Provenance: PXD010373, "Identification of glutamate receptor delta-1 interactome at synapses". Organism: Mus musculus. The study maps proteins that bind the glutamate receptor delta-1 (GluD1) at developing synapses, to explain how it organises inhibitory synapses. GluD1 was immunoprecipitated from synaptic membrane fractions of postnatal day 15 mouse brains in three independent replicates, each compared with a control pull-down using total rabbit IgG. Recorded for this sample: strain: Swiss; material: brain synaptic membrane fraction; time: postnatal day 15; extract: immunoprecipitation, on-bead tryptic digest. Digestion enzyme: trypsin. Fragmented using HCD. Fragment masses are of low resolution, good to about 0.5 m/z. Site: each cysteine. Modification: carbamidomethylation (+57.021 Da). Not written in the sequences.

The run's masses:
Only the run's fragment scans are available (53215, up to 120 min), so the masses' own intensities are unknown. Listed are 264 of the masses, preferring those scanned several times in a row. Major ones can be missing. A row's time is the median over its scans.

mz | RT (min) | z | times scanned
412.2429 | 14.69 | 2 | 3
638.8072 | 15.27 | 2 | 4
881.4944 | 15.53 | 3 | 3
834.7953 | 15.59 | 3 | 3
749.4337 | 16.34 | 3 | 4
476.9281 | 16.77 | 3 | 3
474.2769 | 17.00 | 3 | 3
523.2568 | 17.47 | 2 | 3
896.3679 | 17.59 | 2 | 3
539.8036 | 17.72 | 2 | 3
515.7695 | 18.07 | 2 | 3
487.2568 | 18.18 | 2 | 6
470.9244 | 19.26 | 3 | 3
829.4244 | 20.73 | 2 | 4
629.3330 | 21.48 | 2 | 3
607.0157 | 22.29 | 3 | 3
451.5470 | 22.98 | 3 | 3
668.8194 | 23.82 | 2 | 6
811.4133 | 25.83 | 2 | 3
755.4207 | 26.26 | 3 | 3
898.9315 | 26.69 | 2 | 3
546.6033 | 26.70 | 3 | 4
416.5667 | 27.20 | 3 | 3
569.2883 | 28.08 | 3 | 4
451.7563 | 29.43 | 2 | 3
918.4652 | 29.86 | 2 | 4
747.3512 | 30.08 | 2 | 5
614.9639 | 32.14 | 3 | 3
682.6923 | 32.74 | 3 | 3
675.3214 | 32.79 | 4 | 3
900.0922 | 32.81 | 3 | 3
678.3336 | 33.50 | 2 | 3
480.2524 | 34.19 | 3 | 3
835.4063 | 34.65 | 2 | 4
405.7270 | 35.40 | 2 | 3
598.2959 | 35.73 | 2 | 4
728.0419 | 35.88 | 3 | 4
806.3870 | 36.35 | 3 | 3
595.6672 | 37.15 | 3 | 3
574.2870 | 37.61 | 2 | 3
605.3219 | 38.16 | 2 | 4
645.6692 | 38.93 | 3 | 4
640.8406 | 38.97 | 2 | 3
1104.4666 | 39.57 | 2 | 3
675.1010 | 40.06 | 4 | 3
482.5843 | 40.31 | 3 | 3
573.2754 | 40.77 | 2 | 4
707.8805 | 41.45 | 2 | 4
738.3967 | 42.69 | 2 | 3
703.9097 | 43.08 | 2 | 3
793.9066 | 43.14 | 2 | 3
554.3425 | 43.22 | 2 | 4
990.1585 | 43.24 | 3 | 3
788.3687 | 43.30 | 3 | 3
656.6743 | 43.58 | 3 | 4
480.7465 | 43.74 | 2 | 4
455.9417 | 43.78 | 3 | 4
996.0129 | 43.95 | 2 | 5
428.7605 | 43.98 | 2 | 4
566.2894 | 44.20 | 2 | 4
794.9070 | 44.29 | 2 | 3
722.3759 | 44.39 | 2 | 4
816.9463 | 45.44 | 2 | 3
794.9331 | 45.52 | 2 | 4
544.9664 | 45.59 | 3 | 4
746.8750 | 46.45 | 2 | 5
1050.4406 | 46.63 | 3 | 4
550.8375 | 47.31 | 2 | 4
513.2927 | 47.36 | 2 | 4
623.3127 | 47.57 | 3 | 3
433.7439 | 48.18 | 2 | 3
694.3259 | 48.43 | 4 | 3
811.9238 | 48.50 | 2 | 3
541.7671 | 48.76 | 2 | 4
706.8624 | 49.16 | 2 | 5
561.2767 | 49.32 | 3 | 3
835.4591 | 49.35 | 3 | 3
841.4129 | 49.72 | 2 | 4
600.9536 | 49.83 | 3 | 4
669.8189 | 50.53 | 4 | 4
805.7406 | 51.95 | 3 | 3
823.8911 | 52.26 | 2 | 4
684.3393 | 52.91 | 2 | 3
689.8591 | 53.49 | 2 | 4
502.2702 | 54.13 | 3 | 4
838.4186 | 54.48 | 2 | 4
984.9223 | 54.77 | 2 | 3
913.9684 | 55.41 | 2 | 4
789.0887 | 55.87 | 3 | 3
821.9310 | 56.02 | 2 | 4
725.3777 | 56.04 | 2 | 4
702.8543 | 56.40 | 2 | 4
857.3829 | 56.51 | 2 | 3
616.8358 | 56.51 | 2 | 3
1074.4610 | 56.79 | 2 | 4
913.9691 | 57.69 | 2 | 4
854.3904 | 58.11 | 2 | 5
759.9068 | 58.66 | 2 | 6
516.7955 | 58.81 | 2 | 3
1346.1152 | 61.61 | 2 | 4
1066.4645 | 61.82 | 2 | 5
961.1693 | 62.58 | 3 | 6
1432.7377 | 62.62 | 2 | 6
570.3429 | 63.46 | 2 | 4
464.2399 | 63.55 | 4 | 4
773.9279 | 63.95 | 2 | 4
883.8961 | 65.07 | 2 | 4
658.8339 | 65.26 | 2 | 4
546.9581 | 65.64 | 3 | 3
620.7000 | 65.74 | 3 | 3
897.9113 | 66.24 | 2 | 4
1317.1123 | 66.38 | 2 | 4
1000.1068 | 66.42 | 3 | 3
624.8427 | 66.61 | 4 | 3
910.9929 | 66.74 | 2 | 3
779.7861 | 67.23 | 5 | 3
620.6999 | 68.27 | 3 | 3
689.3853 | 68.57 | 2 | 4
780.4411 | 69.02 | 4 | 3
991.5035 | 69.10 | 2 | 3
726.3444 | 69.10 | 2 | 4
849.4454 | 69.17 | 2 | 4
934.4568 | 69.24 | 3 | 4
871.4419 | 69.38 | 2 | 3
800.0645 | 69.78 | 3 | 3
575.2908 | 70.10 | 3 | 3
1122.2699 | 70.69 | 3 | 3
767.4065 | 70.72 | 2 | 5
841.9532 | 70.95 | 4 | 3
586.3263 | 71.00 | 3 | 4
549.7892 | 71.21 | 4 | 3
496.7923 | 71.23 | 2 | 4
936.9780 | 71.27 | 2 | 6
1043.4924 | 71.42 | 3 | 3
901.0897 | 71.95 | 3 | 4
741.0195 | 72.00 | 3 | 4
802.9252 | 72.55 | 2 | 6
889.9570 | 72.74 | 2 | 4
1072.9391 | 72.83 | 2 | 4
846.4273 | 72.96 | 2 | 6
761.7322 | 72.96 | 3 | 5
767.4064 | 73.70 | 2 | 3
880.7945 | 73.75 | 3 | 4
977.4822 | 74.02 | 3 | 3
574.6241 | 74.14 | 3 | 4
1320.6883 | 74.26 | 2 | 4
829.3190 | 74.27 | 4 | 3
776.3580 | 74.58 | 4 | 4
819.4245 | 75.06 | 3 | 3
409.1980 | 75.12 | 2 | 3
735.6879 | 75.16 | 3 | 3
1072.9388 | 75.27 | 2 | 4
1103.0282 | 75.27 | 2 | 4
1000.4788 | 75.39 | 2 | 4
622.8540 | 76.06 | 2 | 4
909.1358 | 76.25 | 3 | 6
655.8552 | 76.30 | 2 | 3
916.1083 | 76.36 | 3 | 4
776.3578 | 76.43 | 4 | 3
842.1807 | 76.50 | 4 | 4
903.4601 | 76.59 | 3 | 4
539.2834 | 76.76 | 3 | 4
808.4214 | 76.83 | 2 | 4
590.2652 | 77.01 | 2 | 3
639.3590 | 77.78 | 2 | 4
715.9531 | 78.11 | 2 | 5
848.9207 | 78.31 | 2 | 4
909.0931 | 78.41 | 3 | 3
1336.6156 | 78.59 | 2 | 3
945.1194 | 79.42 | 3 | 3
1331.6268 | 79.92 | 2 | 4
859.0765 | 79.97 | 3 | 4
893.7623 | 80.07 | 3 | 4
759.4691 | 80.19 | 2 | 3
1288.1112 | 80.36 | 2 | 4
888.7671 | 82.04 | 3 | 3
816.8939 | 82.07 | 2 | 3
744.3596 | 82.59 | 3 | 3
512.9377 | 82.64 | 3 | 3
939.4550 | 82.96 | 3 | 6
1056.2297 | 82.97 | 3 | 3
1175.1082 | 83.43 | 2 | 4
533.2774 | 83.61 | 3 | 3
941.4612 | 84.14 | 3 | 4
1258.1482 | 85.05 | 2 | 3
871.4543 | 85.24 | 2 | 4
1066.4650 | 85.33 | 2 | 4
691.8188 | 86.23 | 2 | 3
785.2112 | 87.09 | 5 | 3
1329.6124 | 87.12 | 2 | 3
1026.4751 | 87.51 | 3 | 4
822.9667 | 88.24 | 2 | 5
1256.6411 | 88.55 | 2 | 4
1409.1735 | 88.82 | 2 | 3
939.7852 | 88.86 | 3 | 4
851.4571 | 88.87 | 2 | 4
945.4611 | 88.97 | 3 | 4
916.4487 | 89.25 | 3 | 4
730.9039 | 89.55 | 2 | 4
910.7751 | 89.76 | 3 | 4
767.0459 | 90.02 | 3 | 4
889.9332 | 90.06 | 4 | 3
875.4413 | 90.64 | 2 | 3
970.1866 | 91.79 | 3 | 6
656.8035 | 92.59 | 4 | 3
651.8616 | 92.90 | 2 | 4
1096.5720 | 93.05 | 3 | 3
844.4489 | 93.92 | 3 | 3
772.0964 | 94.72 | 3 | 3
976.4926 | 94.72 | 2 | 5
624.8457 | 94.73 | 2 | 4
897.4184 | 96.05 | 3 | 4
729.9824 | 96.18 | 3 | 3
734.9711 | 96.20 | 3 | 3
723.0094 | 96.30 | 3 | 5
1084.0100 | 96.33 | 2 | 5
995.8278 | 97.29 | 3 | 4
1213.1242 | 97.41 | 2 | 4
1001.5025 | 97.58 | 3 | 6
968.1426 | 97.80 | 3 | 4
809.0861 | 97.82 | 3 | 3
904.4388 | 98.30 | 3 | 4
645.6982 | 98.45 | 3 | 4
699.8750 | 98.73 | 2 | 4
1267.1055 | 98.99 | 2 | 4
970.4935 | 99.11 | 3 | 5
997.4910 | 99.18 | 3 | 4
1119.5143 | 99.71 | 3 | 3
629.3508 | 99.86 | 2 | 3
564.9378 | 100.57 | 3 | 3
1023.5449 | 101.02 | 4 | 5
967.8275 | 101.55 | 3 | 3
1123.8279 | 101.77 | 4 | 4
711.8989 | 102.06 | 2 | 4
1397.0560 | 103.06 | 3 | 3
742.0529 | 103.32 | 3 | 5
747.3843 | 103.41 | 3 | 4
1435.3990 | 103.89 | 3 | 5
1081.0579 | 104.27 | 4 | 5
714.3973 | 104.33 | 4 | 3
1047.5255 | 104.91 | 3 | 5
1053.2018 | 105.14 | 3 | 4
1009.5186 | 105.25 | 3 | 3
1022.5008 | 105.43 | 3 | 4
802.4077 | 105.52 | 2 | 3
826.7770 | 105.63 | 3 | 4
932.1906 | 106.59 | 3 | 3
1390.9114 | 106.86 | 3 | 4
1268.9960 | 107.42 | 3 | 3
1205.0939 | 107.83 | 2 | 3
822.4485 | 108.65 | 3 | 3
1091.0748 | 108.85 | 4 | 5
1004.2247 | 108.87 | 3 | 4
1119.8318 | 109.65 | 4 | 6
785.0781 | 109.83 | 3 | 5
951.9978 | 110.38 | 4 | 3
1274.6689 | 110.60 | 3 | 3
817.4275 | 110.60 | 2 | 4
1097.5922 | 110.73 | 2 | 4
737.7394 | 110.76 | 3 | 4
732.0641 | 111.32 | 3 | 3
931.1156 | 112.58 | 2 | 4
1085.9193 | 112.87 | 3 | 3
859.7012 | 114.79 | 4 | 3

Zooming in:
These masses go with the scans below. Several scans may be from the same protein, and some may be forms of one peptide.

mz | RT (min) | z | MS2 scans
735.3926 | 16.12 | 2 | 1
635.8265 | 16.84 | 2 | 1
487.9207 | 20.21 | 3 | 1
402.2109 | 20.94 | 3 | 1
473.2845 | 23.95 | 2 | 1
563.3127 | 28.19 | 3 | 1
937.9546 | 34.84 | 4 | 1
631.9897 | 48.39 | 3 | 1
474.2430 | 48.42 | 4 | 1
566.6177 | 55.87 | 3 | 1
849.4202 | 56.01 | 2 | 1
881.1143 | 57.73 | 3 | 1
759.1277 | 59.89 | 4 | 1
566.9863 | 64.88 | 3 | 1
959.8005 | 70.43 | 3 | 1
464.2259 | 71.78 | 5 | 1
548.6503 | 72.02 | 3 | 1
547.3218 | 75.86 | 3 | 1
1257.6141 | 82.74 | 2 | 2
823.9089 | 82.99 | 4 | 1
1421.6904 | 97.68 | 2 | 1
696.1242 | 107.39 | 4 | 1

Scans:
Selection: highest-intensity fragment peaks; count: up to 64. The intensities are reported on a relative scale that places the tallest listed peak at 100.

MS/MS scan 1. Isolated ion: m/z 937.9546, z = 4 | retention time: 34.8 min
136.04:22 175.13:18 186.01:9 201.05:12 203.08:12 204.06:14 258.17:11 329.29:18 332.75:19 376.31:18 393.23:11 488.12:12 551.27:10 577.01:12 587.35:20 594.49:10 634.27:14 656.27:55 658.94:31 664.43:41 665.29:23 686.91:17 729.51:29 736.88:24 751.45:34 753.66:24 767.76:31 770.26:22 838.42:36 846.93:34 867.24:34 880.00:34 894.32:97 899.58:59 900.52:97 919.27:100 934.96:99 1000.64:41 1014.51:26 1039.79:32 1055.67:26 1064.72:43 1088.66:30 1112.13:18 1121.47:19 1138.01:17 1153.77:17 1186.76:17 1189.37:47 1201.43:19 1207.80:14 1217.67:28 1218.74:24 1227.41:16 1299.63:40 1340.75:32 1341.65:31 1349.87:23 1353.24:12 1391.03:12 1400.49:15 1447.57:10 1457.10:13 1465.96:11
Fragment matches: 136.04 [imm Y], 175.13 [y1], 258.17 [b3-18], 332.75 [y6^2], 376.31 [y7^2], 488.12 [b5-18], 577.01 [y11^2], 634.27 [b6], 664.43 [y6], 665.29 [y6 isotope], 686.91 [y13^2], 751.45 [y7], 767.76 [b14^2], 770.26 [b8-18], 838.42 [y8], 894.32 [y17^2], 900.52 [b25^3], 1121.47 [b11-18], 1153.77 [b21^2], 1186.76 [y22^2], 1189.37 [b22^2], 1217.67 [b23^2], 1340.75 [b25-18^2], 1349.87 [b25^2], 1353.24 [y25-18^2]
Match: STSETQGPTHLTHRGNEETLEAGYTVNSSPAAHIR (confidence 90%)
Source protein: DNA-directed RNA polymerase II subunit GRINL1A (Polr2m, Q6P6I6)

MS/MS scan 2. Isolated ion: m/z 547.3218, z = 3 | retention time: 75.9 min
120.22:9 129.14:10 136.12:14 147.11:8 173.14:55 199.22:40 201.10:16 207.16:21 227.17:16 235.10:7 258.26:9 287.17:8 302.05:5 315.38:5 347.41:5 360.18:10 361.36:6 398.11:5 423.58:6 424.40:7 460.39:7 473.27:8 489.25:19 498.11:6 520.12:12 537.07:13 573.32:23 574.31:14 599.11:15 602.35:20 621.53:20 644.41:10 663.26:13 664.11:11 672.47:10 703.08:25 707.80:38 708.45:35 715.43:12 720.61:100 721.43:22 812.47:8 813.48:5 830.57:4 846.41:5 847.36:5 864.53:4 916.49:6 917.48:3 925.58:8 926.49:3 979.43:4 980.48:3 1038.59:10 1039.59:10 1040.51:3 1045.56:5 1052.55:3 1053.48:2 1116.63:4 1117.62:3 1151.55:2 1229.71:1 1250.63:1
Fragment matches: 173.14 [a2], 201.10 [b2], 287.17 [a3], 360.18 [y3], 489.25 [y4], 520.12 [b9^2], 599.11 [y10^2], 602.35 [y5], 663.26 [y11^2], 715.43 [y6], 720.61 [y12^2], 812.47 [b7], 813.48 [b7 isotope], 925.58 [b8], 926.49 [b8 isotope], 1038.59 [b9]
Match: SLNELRVLLLEANR (confidence 99%)
Source protein: CAP-Gly domain-containing linker protein 2 (Clip2, Q9Z0H8)

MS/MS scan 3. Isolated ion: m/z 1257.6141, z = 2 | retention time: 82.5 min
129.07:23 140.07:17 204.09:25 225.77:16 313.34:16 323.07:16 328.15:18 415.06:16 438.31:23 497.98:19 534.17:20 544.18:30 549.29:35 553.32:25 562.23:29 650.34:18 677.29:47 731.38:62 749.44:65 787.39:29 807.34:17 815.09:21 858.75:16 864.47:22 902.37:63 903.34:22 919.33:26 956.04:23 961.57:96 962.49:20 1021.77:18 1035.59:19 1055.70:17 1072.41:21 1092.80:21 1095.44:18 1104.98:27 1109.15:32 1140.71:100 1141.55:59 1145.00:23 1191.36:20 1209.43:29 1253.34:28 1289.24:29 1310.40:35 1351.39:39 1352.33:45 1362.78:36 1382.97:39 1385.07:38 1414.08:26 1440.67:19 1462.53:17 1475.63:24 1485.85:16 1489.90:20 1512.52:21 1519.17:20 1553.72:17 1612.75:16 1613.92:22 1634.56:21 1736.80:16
Fragment matches: 549.29 [b5], 562.23 [y5-18], 650.34 [b6], 677.29 [y6], 731.38 [b7-18], 749.44 [b7], 787.39 [y7-18], 902.37 [y8], 903.34 [y8 isotope], 961.57 [b9], 962.49 [b9 isotope], 1553.72 [y14], 1612.75 [b15]
Match: LHQGITVPDPPLDTQPQPDDSFP (confidence 90%)
Source protein: Protein Aster-A (Gramd1a, Q8VEF1)

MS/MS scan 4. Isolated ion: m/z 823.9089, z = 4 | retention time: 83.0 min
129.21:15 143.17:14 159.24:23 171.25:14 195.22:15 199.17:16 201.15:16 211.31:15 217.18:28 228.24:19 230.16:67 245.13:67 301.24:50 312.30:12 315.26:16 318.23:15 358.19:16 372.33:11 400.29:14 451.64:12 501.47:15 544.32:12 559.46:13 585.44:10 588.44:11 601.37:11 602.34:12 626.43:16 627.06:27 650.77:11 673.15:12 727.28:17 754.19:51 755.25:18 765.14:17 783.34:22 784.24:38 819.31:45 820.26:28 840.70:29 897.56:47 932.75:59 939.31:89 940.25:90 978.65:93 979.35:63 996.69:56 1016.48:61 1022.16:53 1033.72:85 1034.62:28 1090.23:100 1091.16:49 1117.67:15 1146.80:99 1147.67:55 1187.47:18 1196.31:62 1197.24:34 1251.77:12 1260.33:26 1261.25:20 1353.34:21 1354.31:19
Fragment matches: 159.24 [imm W], 230.16 [b2], 301.24 [b3], 400.29 [b4], 501.47 [b9^2], 544.32 [y8^2], 588.44 [b6], 727.28 [y18^3], 765.14 [b14^2 or y19^3], 819.31 [p-18^4], 840.70 [y21^3], 996.69 [b18^2], 1022.16 [y26^3], 1033.72 [y17^2], 1090.23 [y18^2], 1146.80 [y19^2], 1196.31 [y20^2], 1260.33 [y21^2], 1353.34 [y22^2]
Match: TQAVGMWQVLLEDGVLNHVDQERHFQDK (confidence 90%)
Source protein: Rap guanine nucleotide exchange factor 4 (Rapgef4, Q9EQZ6)

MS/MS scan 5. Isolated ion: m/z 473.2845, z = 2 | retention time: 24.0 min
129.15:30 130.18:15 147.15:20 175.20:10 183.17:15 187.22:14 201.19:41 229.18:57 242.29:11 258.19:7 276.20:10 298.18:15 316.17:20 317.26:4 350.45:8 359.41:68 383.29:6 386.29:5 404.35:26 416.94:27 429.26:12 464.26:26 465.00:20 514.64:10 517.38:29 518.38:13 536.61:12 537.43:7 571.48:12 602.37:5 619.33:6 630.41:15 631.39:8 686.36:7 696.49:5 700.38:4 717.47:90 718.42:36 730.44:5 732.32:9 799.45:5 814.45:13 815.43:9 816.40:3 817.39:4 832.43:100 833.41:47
Fragment matches: 129.15 [y1-18], 147.15 [y1], 201.19 [a2], 229.18 [b2], 258.19 [y2-18], 276.20 [y2], 298.18 [b3-18], 316.17 [b3], 359.41 [y6^2], 386.29 [y3-18], 404.35 [y3], 416.94 [y7^2], 429.26 [b4], 464.26 [p-18^2], 517.38 [y4], 518.38 [y4 isotope], 630.41 [y5], 631.39 [y5 isotope], 700.38 [y6-17], 717.47 [y6], 718.42 [y6 isotope], 799.45 [b7], 814.45 [y7-18], 832.43 [y7], 833.41 [y7 isotope]
Match: IDSLLKEK (confidence 99%)
Source protein: CAP-Gly domain-containing linker protein 2 (Clip2, Q9Z0H8)

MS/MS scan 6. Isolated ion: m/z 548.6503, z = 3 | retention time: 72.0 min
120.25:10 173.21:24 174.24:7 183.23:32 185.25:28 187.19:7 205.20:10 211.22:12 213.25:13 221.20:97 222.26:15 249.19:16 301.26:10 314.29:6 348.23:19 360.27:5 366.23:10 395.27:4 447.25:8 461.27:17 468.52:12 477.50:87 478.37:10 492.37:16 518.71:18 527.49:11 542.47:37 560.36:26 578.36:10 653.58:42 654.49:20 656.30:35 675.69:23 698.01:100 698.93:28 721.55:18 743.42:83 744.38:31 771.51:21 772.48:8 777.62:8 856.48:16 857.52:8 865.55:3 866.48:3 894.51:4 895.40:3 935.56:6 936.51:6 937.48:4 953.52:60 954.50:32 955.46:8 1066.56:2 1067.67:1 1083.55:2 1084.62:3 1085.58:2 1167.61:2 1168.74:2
Fragment matches: 185.25 [a2], 213.25 [b2], 301.26 [y3], 314.29 [b3], 468.52 [y9-18^2], 477.50 [y9^2], 542.47 [y5], 560.36 [b5-18], 578.36 [b5], 656.30 [y6], 743.42 [y7], 744.38 [y7 isotope], 856.48 [y8], 857.52 [y8 isotope], 935.56 [y9-18], 936.51 [y9-17], 937.48 [y9-17 isotope], 953.52 [y9], 954.50 [y9 isotope], 1066.56 [y10], 1067.67 [y10 isotope], 1084.62 [b10-18], 1167.61 [y11], 1168.74 [y11 isotope]
Match: VLTYTIPISNQLGPK (confidence 99%)
Source protein: Protein Aster-A (Gramd1a, Q8VEF1)

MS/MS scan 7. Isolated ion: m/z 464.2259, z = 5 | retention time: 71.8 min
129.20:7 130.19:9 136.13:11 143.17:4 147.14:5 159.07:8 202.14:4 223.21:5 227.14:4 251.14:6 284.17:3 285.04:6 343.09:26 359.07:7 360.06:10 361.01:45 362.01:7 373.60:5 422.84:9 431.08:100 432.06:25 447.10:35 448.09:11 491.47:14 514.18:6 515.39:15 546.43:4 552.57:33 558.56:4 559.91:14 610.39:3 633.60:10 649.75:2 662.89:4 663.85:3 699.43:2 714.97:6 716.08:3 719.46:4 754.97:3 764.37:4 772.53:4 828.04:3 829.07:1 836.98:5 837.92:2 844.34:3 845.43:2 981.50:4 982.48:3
Fragment matches: 129.20 [y1-18], 130.19 [y1-17], 136.13 [imm Y], 147.14 [y1], 159.07 [imm W], 202.14 [b2], 360.06 [a3], 422.84 [y10^3 or y7^2], 447.10 [a4], 491.47 [y8^2], 514.18 [b5-18], 515.39 [y12^3], 559.91 [y9^2], 633.60 [y10^2], 714.97 [y11^2], 772.53 [y12^2], 836.98 [y13^2], 844.34 [y7], 845.43 [y7 isotope], 981.50 [y8], 982.48 [y8 isotope]
Match: NSWSGIEDYFHHLDRELAK (confidence 99%)
Source protein: Protein Aster-A (Gramd1a, Q8VEF1)

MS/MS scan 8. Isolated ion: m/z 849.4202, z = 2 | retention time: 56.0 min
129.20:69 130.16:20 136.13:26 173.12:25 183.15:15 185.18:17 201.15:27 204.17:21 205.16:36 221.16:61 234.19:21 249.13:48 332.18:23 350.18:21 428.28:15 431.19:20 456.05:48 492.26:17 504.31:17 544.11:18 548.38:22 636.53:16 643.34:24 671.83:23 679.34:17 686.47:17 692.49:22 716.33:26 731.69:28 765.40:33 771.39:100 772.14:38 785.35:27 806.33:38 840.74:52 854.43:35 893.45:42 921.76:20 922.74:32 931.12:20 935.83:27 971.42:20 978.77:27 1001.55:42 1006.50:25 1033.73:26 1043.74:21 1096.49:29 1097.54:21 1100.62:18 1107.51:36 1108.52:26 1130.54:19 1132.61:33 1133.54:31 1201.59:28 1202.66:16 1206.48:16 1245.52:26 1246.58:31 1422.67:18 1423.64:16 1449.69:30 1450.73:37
Fragment matches: 129.20 [y1-18], 234.19 [y2], 332.18 [y3-17], 492.26 [b4], 692.49 [b6], 785.35 [y14^2], 806.33 [y7], 840.74 [p-18^2], 893.45 [y8], 971.42 [b9-18], 1006.50 [y9], 1107.51 [y10], 1108.52 [y10 isotope], 1206.48 [y11], 1245.52 [b11-17], 1422.67 [y13], 1423.64 [y13 isotope]
Match: KFTDVTLSPWSSDSK (confidence 99%)
Source protein: Protein Aster-A (Gramd1a, Q8VEF1)

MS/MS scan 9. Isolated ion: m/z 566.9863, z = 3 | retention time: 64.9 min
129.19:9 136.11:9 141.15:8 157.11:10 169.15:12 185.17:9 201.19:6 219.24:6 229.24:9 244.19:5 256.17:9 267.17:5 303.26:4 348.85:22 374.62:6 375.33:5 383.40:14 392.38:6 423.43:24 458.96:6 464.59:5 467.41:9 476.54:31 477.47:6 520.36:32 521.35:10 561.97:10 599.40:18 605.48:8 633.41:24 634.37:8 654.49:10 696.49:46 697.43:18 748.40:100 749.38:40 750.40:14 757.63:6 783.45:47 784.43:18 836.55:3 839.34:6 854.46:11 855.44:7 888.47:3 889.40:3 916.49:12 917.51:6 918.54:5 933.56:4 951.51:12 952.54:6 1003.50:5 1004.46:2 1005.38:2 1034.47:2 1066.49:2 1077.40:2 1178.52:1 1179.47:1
Fragment matches: 129.19 [a1 or y1-18], 136.11 [imm Y], 348.85 [y6^2], 374.62 [b6^2], 383.40 [y7-18^2], 392.38 [y7^2], 423.43 [b7^2], 458.96 [b8^2], 467.41 [y9-18^2], 476.54 [y9^2], 520.36 [b4], 521.35 [b4 isotope], 599.40 [y5], 633.41 [b5], 634.37 [b5 isotope], 696.49 [y6], 697.43 [y6 isotope], 748.40 [b6], 749.38 [b6 isotope], 783.45 [y7], 784.43 [y7 isotope], 836.55 [y8-18], 854.46 [y8], 855.44 [y8 isotope], 916.49 [b8], 917.51 [b8 isotope], 933.56 [y9-18], 951.51 [y9], 952.54 [y9 isotope], 1003.50 [b9], 1004.46 [b9 isotope], 1066.49 [y10]
Match: RYSLIDPASPPELLK (confidence 99%)
Source protein: CAP-Gly domain-containing linker protein 2 (Clip2, Q9Z0H8)

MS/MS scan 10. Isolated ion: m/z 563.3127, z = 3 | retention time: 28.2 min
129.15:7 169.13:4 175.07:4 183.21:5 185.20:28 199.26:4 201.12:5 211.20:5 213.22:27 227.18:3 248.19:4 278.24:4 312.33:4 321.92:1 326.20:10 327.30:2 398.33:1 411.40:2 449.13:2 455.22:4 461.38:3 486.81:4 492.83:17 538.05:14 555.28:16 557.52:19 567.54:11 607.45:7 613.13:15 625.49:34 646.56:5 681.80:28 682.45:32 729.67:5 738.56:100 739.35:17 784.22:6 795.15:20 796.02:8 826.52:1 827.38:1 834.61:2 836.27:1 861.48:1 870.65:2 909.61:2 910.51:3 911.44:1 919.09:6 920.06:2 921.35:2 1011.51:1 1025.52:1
Fragment matches: 175.07 [y1], 185.20 [a2], 201.12 [y3^2], 213.22 [b2], 278.24 [y5^2], 326.20 [b3], 492.83 [y13^3], 555.28 [y5], 557.52 [p-18^3], 567.54 [b10^2], 625.49 [y11^2], 681.80 [y12^2], 738.56 [y13^2], 795.15 [y14^2], 909.61 [b8]
Match: VLLLEANRHSPGPER (confidence 99%)
Source protein: CAP-Gly domain-containing linker protein 2 (Clip2, Q9Z0H8)

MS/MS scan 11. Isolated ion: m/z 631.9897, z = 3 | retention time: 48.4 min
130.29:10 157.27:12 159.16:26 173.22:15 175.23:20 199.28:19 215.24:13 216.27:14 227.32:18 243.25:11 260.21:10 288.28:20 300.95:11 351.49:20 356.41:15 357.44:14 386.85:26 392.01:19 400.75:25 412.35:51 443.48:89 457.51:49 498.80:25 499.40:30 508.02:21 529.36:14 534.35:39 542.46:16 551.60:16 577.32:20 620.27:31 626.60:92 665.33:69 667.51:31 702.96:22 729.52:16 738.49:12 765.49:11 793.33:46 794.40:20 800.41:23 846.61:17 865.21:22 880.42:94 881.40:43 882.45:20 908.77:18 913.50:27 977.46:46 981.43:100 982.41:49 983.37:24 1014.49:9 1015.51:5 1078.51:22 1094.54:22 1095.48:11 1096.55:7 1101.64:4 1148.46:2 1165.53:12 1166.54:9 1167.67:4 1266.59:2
Fragment matches: 175.23 [y1], 288.28 [y2], 400.75 [b7^2], 457.51 [b8^2], 498.80 [b9-18^2], 508.02 [b9^2], 529.36 [b4], 534.35 [y4], 542.46 [b10-18^2], 551.60 [b10^2], 665.33 [y5], 729.52 [b13-18^2 or b6], 738.49 [b13^2], 793.33 [y6], 794.40 [y6 isotope], 800.41 [b7], 880.42 [y7], 881.40 [y7 isotope], 913.50 [b8], 981.43 [y8], 982.41 [y8 isotope], 1014.49 [b9], 1015.51 [b9 isotope], 1094.54 [y9], 1095.48 [y9 isotope], 1101.64 [b10], 1148.46 [y10-17], 1165.53 [y10], 1166.54 [y10 isotope], 1266.59 [y11]
Match: RDKEVTALTSQMDMLR (confidence 99%)
Source protein: CAP-Gly domain-containing linker protein 2 (Clip2, Q9Z0H8)

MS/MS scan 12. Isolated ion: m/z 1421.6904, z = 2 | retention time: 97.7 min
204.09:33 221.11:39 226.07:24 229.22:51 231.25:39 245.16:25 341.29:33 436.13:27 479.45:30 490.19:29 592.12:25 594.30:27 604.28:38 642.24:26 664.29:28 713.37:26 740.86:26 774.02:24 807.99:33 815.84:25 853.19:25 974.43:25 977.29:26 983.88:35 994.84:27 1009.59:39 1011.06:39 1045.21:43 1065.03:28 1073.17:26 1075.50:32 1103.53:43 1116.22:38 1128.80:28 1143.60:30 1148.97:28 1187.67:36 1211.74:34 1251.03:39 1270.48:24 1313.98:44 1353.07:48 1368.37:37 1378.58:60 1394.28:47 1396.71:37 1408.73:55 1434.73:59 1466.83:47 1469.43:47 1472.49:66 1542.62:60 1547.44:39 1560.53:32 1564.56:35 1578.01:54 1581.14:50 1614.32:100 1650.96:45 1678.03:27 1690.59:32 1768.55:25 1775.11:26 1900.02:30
Fragment matches: none made
Match: unknown

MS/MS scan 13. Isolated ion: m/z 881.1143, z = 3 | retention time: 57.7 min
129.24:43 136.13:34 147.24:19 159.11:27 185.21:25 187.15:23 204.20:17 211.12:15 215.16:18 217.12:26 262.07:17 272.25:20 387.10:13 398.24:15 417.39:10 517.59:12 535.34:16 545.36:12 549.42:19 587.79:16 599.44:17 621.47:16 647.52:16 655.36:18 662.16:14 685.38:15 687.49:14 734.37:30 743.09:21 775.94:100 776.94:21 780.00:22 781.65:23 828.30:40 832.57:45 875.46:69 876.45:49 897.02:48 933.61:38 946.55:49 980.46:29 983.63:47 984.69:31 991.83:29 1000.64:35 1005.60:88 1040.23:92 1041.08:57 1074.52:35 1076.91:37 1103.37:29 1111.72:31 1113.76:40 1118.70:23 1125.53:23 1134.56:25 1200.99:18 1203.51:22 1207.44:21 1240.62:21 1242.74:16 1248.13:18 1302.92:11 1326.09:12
Fragment matches: 129.24 [y1-18], 147.24 [y1], 159.11 [b2], 262.07 [y2], 398.24 [b5-18], 517.59 [y13^3], 545.36 [b6-18 or y14-18^3], 734.37 [b14^2], 743.09 [y19^3], 832.57 [b23^3], 875.46 [p-18^3], 933.61 [y8], 991.83 [y17^2], 1040.23 [y18^2], 1076.91 [b20^2], 1113.76 [y19^2], 1248.13 [b23^2]
Match: SAGSLFPHHGTFEVIKNTDIDLDK (confidence 90%)
Source protein: Mediator of RNA polymerase II transcription subunit 17 (Med17, Q8VCD5)

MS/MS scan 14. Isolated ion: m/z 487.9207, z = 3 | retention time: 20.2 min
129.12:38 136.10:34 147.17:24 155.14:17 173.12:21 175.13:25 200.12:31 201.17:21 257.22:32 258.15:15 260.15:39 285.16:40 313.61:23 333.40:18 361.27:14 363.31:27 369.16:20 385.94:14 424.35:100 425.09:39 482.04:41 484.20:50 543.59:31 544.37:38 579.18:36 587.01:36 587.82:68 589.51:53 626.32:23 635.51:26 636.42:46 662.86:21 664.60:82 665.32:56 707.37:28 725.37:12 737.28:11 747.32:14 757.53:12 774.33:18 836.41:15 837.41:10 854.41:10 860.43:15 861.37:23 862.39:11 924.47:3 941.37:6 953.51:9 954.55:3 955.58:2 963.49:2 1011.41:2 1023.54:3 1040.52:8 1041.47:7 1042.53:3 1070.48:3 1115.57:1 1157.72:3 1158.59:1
Fragment matches: 175.13 [y1], 257.22 [a2], 285.16 [b2], 313.61 [y4^2], 361.27 [y2], 363.31 [y5^2], 369.16 [b6^2], 482.04 [p-18^3], 589.51 [y9^2], 626.32 [y4], 635.51 [b10-18^2], 662.86 [y10^2], 725.37 [y5], 737.28 [b6], 836.41 [b7], 837.41 [b7 isotope], 854.41 [y6], 953.51 [y7], 954.55 [y7 isotope], 1023.54 [y8-17], 1040.52 [y8]
Match: HFHSVEVHKWR (confidence 99%)
Source protein: Protein Aster-A (Gramd1a, Q8VEF1)

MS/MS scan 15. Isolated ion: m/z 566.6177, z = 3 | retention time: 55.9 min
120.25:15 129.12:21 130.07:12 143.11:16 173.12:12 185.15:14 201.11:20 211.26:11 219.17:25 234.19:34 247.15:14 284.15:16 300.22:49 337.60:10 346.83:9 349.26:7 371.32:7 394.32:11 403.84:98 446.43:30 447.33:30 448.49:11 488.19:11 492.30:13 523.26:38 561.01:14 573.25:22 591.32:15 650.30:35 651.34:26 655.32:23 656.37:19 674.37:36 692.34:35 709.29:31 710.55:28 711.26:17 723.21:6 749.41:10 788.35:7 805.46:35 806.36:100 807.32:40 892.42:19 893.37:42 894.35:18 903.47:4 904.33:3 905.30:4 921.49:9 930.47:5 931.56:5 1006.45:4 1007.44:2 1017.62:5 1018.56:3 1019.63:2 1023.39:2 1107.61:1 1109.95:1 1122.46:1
Same neutral mass as scan 8, in a different charge state and at about the same time. Recurring here: scan 8's b4, b6, y2, y7, y8, y9 and y10.
Fragment matches: 129.12 [y1-18], 234.19 [y2], 346.83 [b6^2], 394.32 [b7-18^2], 403.84 [y7^2], 492.30 [b4], 523.26 [y5], 573.25 [b5-18], 591.32 [b5], 674.37 [b6-18], 692.34 [b6], 709.29 [y6], 805.46 [b7], 806.36 [y7], 807.32 [y7 isotope], 892.42 [b8], 893.37 [y8], 894.35 [y8 isotope], 1006.45 [y9], 1007.44 [y9 isotope], 1107.61 [y10]
Match: KFTDVTLSPWSSDSK (confidence 99%)
Source protein: Protein Aster-A (Gramd1a, Q8VEF1)

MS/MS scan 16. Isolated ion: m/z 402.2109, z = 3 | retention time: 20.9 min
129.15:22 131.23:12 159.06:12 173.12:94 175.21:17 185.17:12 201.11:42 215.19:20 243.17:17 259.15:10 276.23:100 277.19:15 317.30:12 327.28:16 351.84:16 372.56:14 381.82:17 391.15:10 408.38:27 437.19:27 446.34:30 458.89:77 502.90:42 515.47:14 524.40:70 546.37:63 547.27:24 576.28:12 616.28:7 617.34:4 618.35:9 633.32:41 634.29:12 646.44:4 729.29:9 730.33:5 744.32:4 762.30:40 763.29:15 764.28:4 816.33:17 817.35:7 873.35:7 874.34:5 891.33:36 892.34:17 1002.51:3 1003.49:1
Fragment matches: 173.12 [a2], 175.21 [y1], 201.11 [b2], 259.15 [y2-17], 276.23 [y2], 317.30 [y6^2], 381.82 [y7^2], 391.15 [y3], 437.19 [y8-18^2], 446.34 [y8^2], 502.90 [y9^2], 546.37 [y10^2], 576.28 [y5], 616.28 [y6-17], 633.32 [y6], 634.29 [y6 isotope], 744.32 [y7-18], 762.30 [y7], 763.29 [y7 isotope], 873.35 [y8-18], 891.33 [y8], 892.34 [y8 isotope]
Match: LSLEEGGKDTR (confidence 99%)
Source protein: Protein Aster-A (Gramd1a, Q8VEF1)

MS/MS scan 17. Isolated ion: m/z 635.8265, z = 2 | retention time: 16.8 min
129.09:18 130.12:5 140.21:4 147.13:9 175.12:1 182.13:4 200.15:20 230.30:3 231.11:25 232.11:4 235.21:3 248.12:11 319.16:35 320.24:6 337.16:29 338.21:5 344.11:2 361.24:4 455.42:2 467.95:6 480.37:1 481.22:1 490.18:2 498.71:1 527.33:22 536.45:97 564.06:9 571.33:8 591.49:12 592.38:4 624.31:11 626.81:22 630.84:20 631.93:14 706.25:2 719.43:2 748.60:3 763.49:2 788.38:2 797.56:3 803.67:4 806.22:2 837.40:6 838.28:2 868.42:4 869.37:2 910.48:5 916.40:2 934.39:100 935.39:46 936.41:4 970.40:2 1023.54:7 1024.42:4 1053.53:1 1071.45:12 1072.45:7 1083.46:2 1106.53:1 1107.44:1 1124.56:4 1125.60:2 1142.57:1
Fragment matches: 129.09 [y1-18], 147.13 [y1], 182.13 [b2-18], 200.15 [b2], 230.30 [y2-18], 231.11 [y2-17], 248.12 [y2], 319.16 [b3-18], 337.16 [b3], 361.24 [y3], 467.95 [y8^2], 490.18 [y4], 527.33 [y9-18^2], 536.45 [y9^2], 591.49 [y10-18^2 or y5], 626.81 [p-18^2], 706.25 [y6], 763.49 [b7-18], 837.40 [y7], 838.28 [y7 isotope], 910.48 [b8], 916.40 [y8-18], 934.39 [y8], 935.39 [y8 isotope], 1023.54 [b9], 1024.42 [b9 isotope], 1053.53 [y9-18], 1071.45 [y9], 1072.45 [y9 isotope], 1106.53 [b10-18], 1124.56 [b10], 1125.60 [b10 isotope]
Match: AKHPMDTEITK (confidence 99%)
Source protein: AP-2 complex subunit alpha-2 (Ap2a2, P17427)

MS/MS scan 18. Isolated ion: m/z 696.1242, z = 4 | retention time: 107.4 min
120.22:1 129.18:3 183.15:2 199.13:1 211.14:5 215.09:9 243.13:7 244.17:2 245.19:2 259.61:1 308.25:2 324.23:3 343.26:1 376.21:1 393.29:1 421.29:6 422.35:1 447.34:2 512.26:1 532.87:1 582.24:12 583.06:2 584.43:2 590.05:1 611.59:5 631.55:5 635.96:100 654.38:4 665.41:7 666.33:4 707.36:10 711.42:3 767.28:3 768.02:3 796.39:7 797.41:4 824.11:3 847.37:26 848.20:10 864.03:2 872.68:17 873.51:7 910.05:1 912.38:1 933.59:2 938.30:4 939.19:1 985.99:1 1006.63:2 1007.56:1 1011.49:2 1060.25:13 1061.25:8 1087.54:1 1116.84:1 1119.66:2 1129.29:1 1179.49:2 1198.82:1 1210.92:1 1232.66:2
Fragment matches: 129.18 [y1-18], 215.09 [a2], 447.34 [y4], 582.24 [y15^3], 654.38 [y11^2], 707.36 [y18^3], 767.28 [y13^2], 824.11 [y14^2], 847.37 [y22^3], 872.68 [y15^2], 938.30 [y16^2], 1011.49 [y17^2], 1060.25 [y18^2]
Match: LEPPLIPFMPLLIKDMTFTHEGNK (confidence 99%)
Source protein: Rap guanine nucleotide exchange factor 4 (Rapgef4, Q9EQZ6)

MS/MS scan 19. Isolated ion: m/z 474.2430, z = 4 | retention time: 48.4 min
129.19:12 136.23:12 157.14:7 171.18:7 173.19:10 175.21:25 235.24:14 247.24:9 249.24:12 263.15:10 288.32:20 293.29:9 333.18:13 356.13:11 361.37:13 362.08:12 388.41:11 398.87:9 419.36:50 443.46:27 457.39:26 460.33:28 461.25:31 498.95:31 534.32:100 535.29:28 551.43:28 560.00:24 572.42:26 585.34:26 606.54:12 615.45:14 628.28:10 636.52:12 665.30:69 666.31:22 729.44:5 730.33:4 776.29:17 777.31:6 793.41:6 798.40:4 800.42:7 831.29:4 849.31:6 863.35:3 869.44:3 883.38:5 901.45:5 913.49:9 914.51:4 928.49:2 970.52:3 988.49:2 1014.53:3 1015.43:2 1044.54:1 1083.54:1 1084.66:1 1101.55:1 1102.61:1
The same neutral mass as scan 11, in a different charge state and at about the same time. The peaks in common include that scan's b8^2, b9, b10^2, y1, y2, y4, y5 and y6.
Fragment matches: 129.19 [a1], 157.14 [y1-18], 175.21 [y1], 288.32 [y2], 419.36 [y3], 457.39 [b8^2], 498.95 [b9-18^2], 534.32 [y4], 535.29 [y4 isotope], 551.43 [b10^2], 606.54 [b11-18^2], 615.45 [b11^2], 628.28 [b5], 665.30 [y5], 666.31 [y5 isotope], 729.44 [b6], 793.41 [y6], 800.42 [b7], 869.44 [y15^2], 913.49 [b8], 914.51 [b8 isotope], 1014.53 [b9], 1015.43 [b9 isotope]
Match: RDKEVTALTSQMDMLR (confidence 99%)
Source protein: CAP-Gly domain-containing linker protein 2 (Clip2, Q9Z0H8)

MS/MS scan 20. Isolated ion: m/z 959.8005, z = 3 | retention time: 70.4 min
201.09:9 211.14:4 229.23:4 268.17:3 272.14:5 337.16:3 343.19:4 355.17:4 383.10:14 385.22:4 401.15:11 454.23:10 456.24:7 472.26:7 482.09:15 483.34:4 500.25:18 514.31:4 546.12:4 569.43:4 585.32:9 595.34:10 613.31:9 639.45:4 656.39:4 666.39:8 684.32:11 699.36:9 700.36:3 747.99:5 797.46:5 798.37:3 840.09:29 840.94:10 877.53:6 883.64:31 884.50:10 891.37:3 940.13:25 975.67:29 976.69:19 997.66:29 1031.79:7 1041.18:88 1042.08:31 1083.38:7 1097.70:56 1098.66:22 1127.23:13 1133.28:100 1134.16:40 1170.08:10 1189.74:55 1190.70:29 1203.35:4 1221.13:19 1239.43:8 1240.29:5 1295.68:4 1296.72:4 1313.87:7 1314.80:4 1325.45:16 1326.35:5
Fragment matches: 201.09 [a2 or b4^2], 211.14 [b2-18], 229.23 [b2], 268.17 [b3-18], 383.10 [b4-18], 401.15 [b4], 472.26 [a5], 482.09 [b5-18], 500.25 [b5], 585.32 [y6-17 or a6], 595.34 [b6-18], 613.31 [b6], 656.39 [a7], 666.39 [b7-18], 684.32 [b7], 699.36 [y7], 700.36 [y7 isotope], 797.46 [b8], 798.37 [b8 isotope], 840.09 [y17^2], 883.64 [y18^2], 940.13 [y19^2], 997.66 [y20^2], 1041.18 [y21^2], 1097.70 [y22^2], 1133.28 [y23^2], 1189.74 [y24^2], 1239.43 [y25^2], 1295.68 [y12], 1325.45 [y27^2]
Match: EVGDVIALSDISPSGAADHSQEPSPVGSR (confidence 99%)
Source protein: Protein Aster-A (Gramd1a, Q8VEF1)

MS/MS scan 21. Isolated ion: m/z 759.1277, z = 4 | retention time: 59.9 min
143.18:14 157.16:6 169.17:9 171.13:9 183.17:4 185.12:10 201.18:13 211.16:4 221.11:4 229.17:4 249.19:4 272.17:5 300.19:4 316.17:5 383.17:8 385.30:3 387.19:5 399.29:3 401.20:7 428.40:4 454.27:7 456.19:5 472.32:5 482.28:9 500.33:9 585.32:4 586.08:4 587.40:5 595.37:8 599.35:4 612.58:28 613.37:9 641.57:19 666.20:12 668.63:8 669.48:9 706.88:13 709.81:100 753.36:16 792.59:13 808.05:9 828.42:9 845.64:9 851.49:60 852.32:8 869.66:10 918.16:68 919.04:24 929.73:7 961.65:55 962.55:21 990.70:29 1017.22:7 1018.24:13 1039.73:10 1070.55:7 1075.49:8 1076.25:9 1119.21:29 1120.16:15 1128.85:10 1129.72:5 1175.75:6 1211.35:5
Relative to scan 20, the neutral mass is about 156.10 Da heavier. Recurring here: scan 20's b2 and b5. Shifted by that mass, divided by the ion's charge: that scan's y19^2 to 1018.24 (y20^2 here), y20^2 to 1075.49 (y21^2 here), y21^2 to 1119.21 (y22^2 here), y22^2 to 1175.75 (y23^2 here), y23^2 to 1211.35 (y24^2 here).
Fragment matches: 157.16 [y1-18], 201.18 [a2 or b4^2], 211.16 [b2-18], 229.17 [b2], 383.17 [b4-18], 428.40 [y8^2], 472.32 [a5], 482.28 [b5-18], 500.33 [b5], 585.32 [a6], 595.37 [b6-18], 612.58 [y18^3], 641.57 [y19^3], 666.20 [b7-18], 808.05 [y24^3], 845.64 [y25^3], 869.66 [y17^2], 918.16 [y18^2 or b19^2], 961.65 [y19^2 or b20^2], 1018.24 [y20^2], 1075.49 [y21^2], 1119.21 [y22^2], 1175.75 [y23^2], 1211.35 [y24^2]
Match: EVGDVIALSDISPSGAADHSQEPSPVGSRR (confidence 99%)
Source protein: Protein Aster-A (Gramd1a, Q8VEF1)

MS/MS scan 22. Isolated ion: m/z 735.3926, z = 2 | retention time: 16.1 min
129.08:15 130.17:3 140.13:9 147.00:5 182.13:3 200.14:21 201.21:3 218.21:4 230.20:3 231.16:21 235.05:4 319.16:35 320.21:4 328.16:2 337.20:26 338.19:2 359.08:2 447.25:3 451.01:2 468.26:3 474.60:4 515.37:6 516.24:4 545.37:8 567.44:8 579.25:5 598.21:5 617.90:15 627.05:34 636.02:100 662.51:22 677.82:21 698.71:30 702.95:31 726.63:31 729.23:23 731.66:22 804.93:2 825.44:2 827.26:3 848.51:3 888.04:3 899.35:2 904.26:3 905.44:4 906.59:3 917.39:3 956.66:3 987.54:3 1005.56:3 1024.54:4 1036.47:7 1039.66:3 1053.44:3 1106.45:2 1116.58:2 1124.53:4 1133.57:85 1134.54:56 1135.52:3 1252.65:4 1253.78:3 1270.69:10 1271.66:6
Compared with scan 17, the neutral mass is about 199.13 Da heavier. The peaks in common include that scan's b2, b3, b10 and y1. Moved by the same mass, divided by the ion's charge: that scan's y2 to 447.25 (y4 here), y6 to 905.44 (y8 here), y7 to 1036.47 (y9 here), y8 to 1133.57 (y10 here), y8^2 to 567.44 (y10^2 here).
Fragment matches: 129.08 [y1-18], 147.00 [y1], 182.13 [b2-18], 200.14 [b2], 218.21 [y2], 319.16 [b3-18], 328.16 [y3-18], 337.20 [b3], 447.25 [y4], 567.44 [y10^2], 617.90 [b11-18^2], 627.05 [b11^2 or y11-18^2], 636.02 [y11^2], 662.51 [b12^2], 726.63 [p-18^2], 905.44 [y8], 1005.56 [b9-18], 1036.47 [y9], 1106.45 [b10-18], 1116.58 [y10-17], 1124.53 [b10], 1133.57 [y10], 1134.54 [y10 isotope], 1270.69 [y11], 1271.66 [y11 isotope]
Match: AKHPMDTEITKAK (confidence 99%)
Source protein: AP-2 complex subunit alpha-2 (Ap2a2, P17427)

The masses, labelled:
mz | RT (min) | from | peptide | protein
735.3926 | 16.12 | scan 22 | AKHPMDTEITKAK | Ap2a2
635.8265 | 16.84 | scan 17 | AKHPMDTEITK | Ap2a2
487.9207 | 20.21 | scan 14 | HFHSVEVHKWR | Gramd1a
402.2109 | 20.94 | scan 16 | LSLEEGGKDTR | Gramd1a
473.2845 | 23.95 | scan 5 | IDSLLKEK | Clip2
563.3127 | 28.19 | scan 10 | VLLLEANRHSPGPER | Clip2
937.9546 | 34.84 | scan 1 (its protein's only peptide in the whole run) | STSETQGPTHLTHRGNEETLEAGYTVNSSPAAHIR | Polr2m (rests on one peptide)
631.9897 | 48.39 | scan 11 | RDKEVTALTSQMDMLR | Clip2
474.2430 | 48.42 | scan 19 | RDKEVTALTSQMDMLR | Clip2
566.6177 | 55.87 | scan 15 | KFTDVTLSPWSSDSK | Gramd1a
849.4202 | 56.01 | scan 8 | KFTDVTLSPWSSDSK | Gramd1a
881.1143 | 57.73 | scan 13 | SAGSLFPHHGTFEVIKNTDIDLDK | Med17
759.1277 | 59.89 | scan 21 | EVGDVIALSDISPSGAADHSQEPSPVGSRR | Gramd1a
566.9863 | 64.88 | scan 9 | RYSLIDPASPPELLK | Clip2
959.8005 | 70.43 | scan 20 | EVGDVIALSDISPSGAADHSQEPSPVGSR | Gramd1a
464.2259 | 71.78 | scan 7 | NSWSGIEDYFHHLDRELAK | Gramd1a
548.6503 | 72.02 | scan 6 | VLTYTIPISNQLGPK | Gramd1a
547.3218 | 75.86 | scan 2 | SLNELRVLLLEANR | Clip2
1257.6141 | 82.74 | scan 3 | LHQGITVPDPPLDTQPQPDDSFP | Gramd1a
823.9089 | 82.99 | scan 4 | TQAVGMWQVLLEDGVLNHVDQERHFQDK | Rapgef4
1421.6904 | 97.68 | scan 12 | unassigned | -
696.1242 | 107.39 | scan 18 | LEPPLIPFMPLLIKDMTFTHEGNK | Rapgef4

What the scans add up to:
- Scans 2, 5, 9, 10, 11 and 19: 5 peptides of CAP-Gly domain-containing linker protein 2 (Clip2, Q9Z0H8). These scans cover residues 836-851, 868-875, 909-929 and 972-986 of its 1047 residues.
- Scans 3, 6, 7, 8, 14, 15, 16, 20 and 21: 8 peptides of Protein Aster-A (Gramd1a, Q8VEF1). These scans cover residues 246-275, 404-418, 424-438, 516-534, 538-548, 670-680 and 700-722 of its 722 residues.
- Scans 4 and 18: 2 peptides of Rap guanine nucleotide exchange factor 4 (Rapgef4, Q9EQZ6). These scans cover residues 256-283 and 916-939 of its 1011 residues.
- Scans 17 and 22: 2 peptides of AP-2 complex subunit alpha-2 (Ap2a2, P17427). These scans cover residues 856-868 of its 938 residues.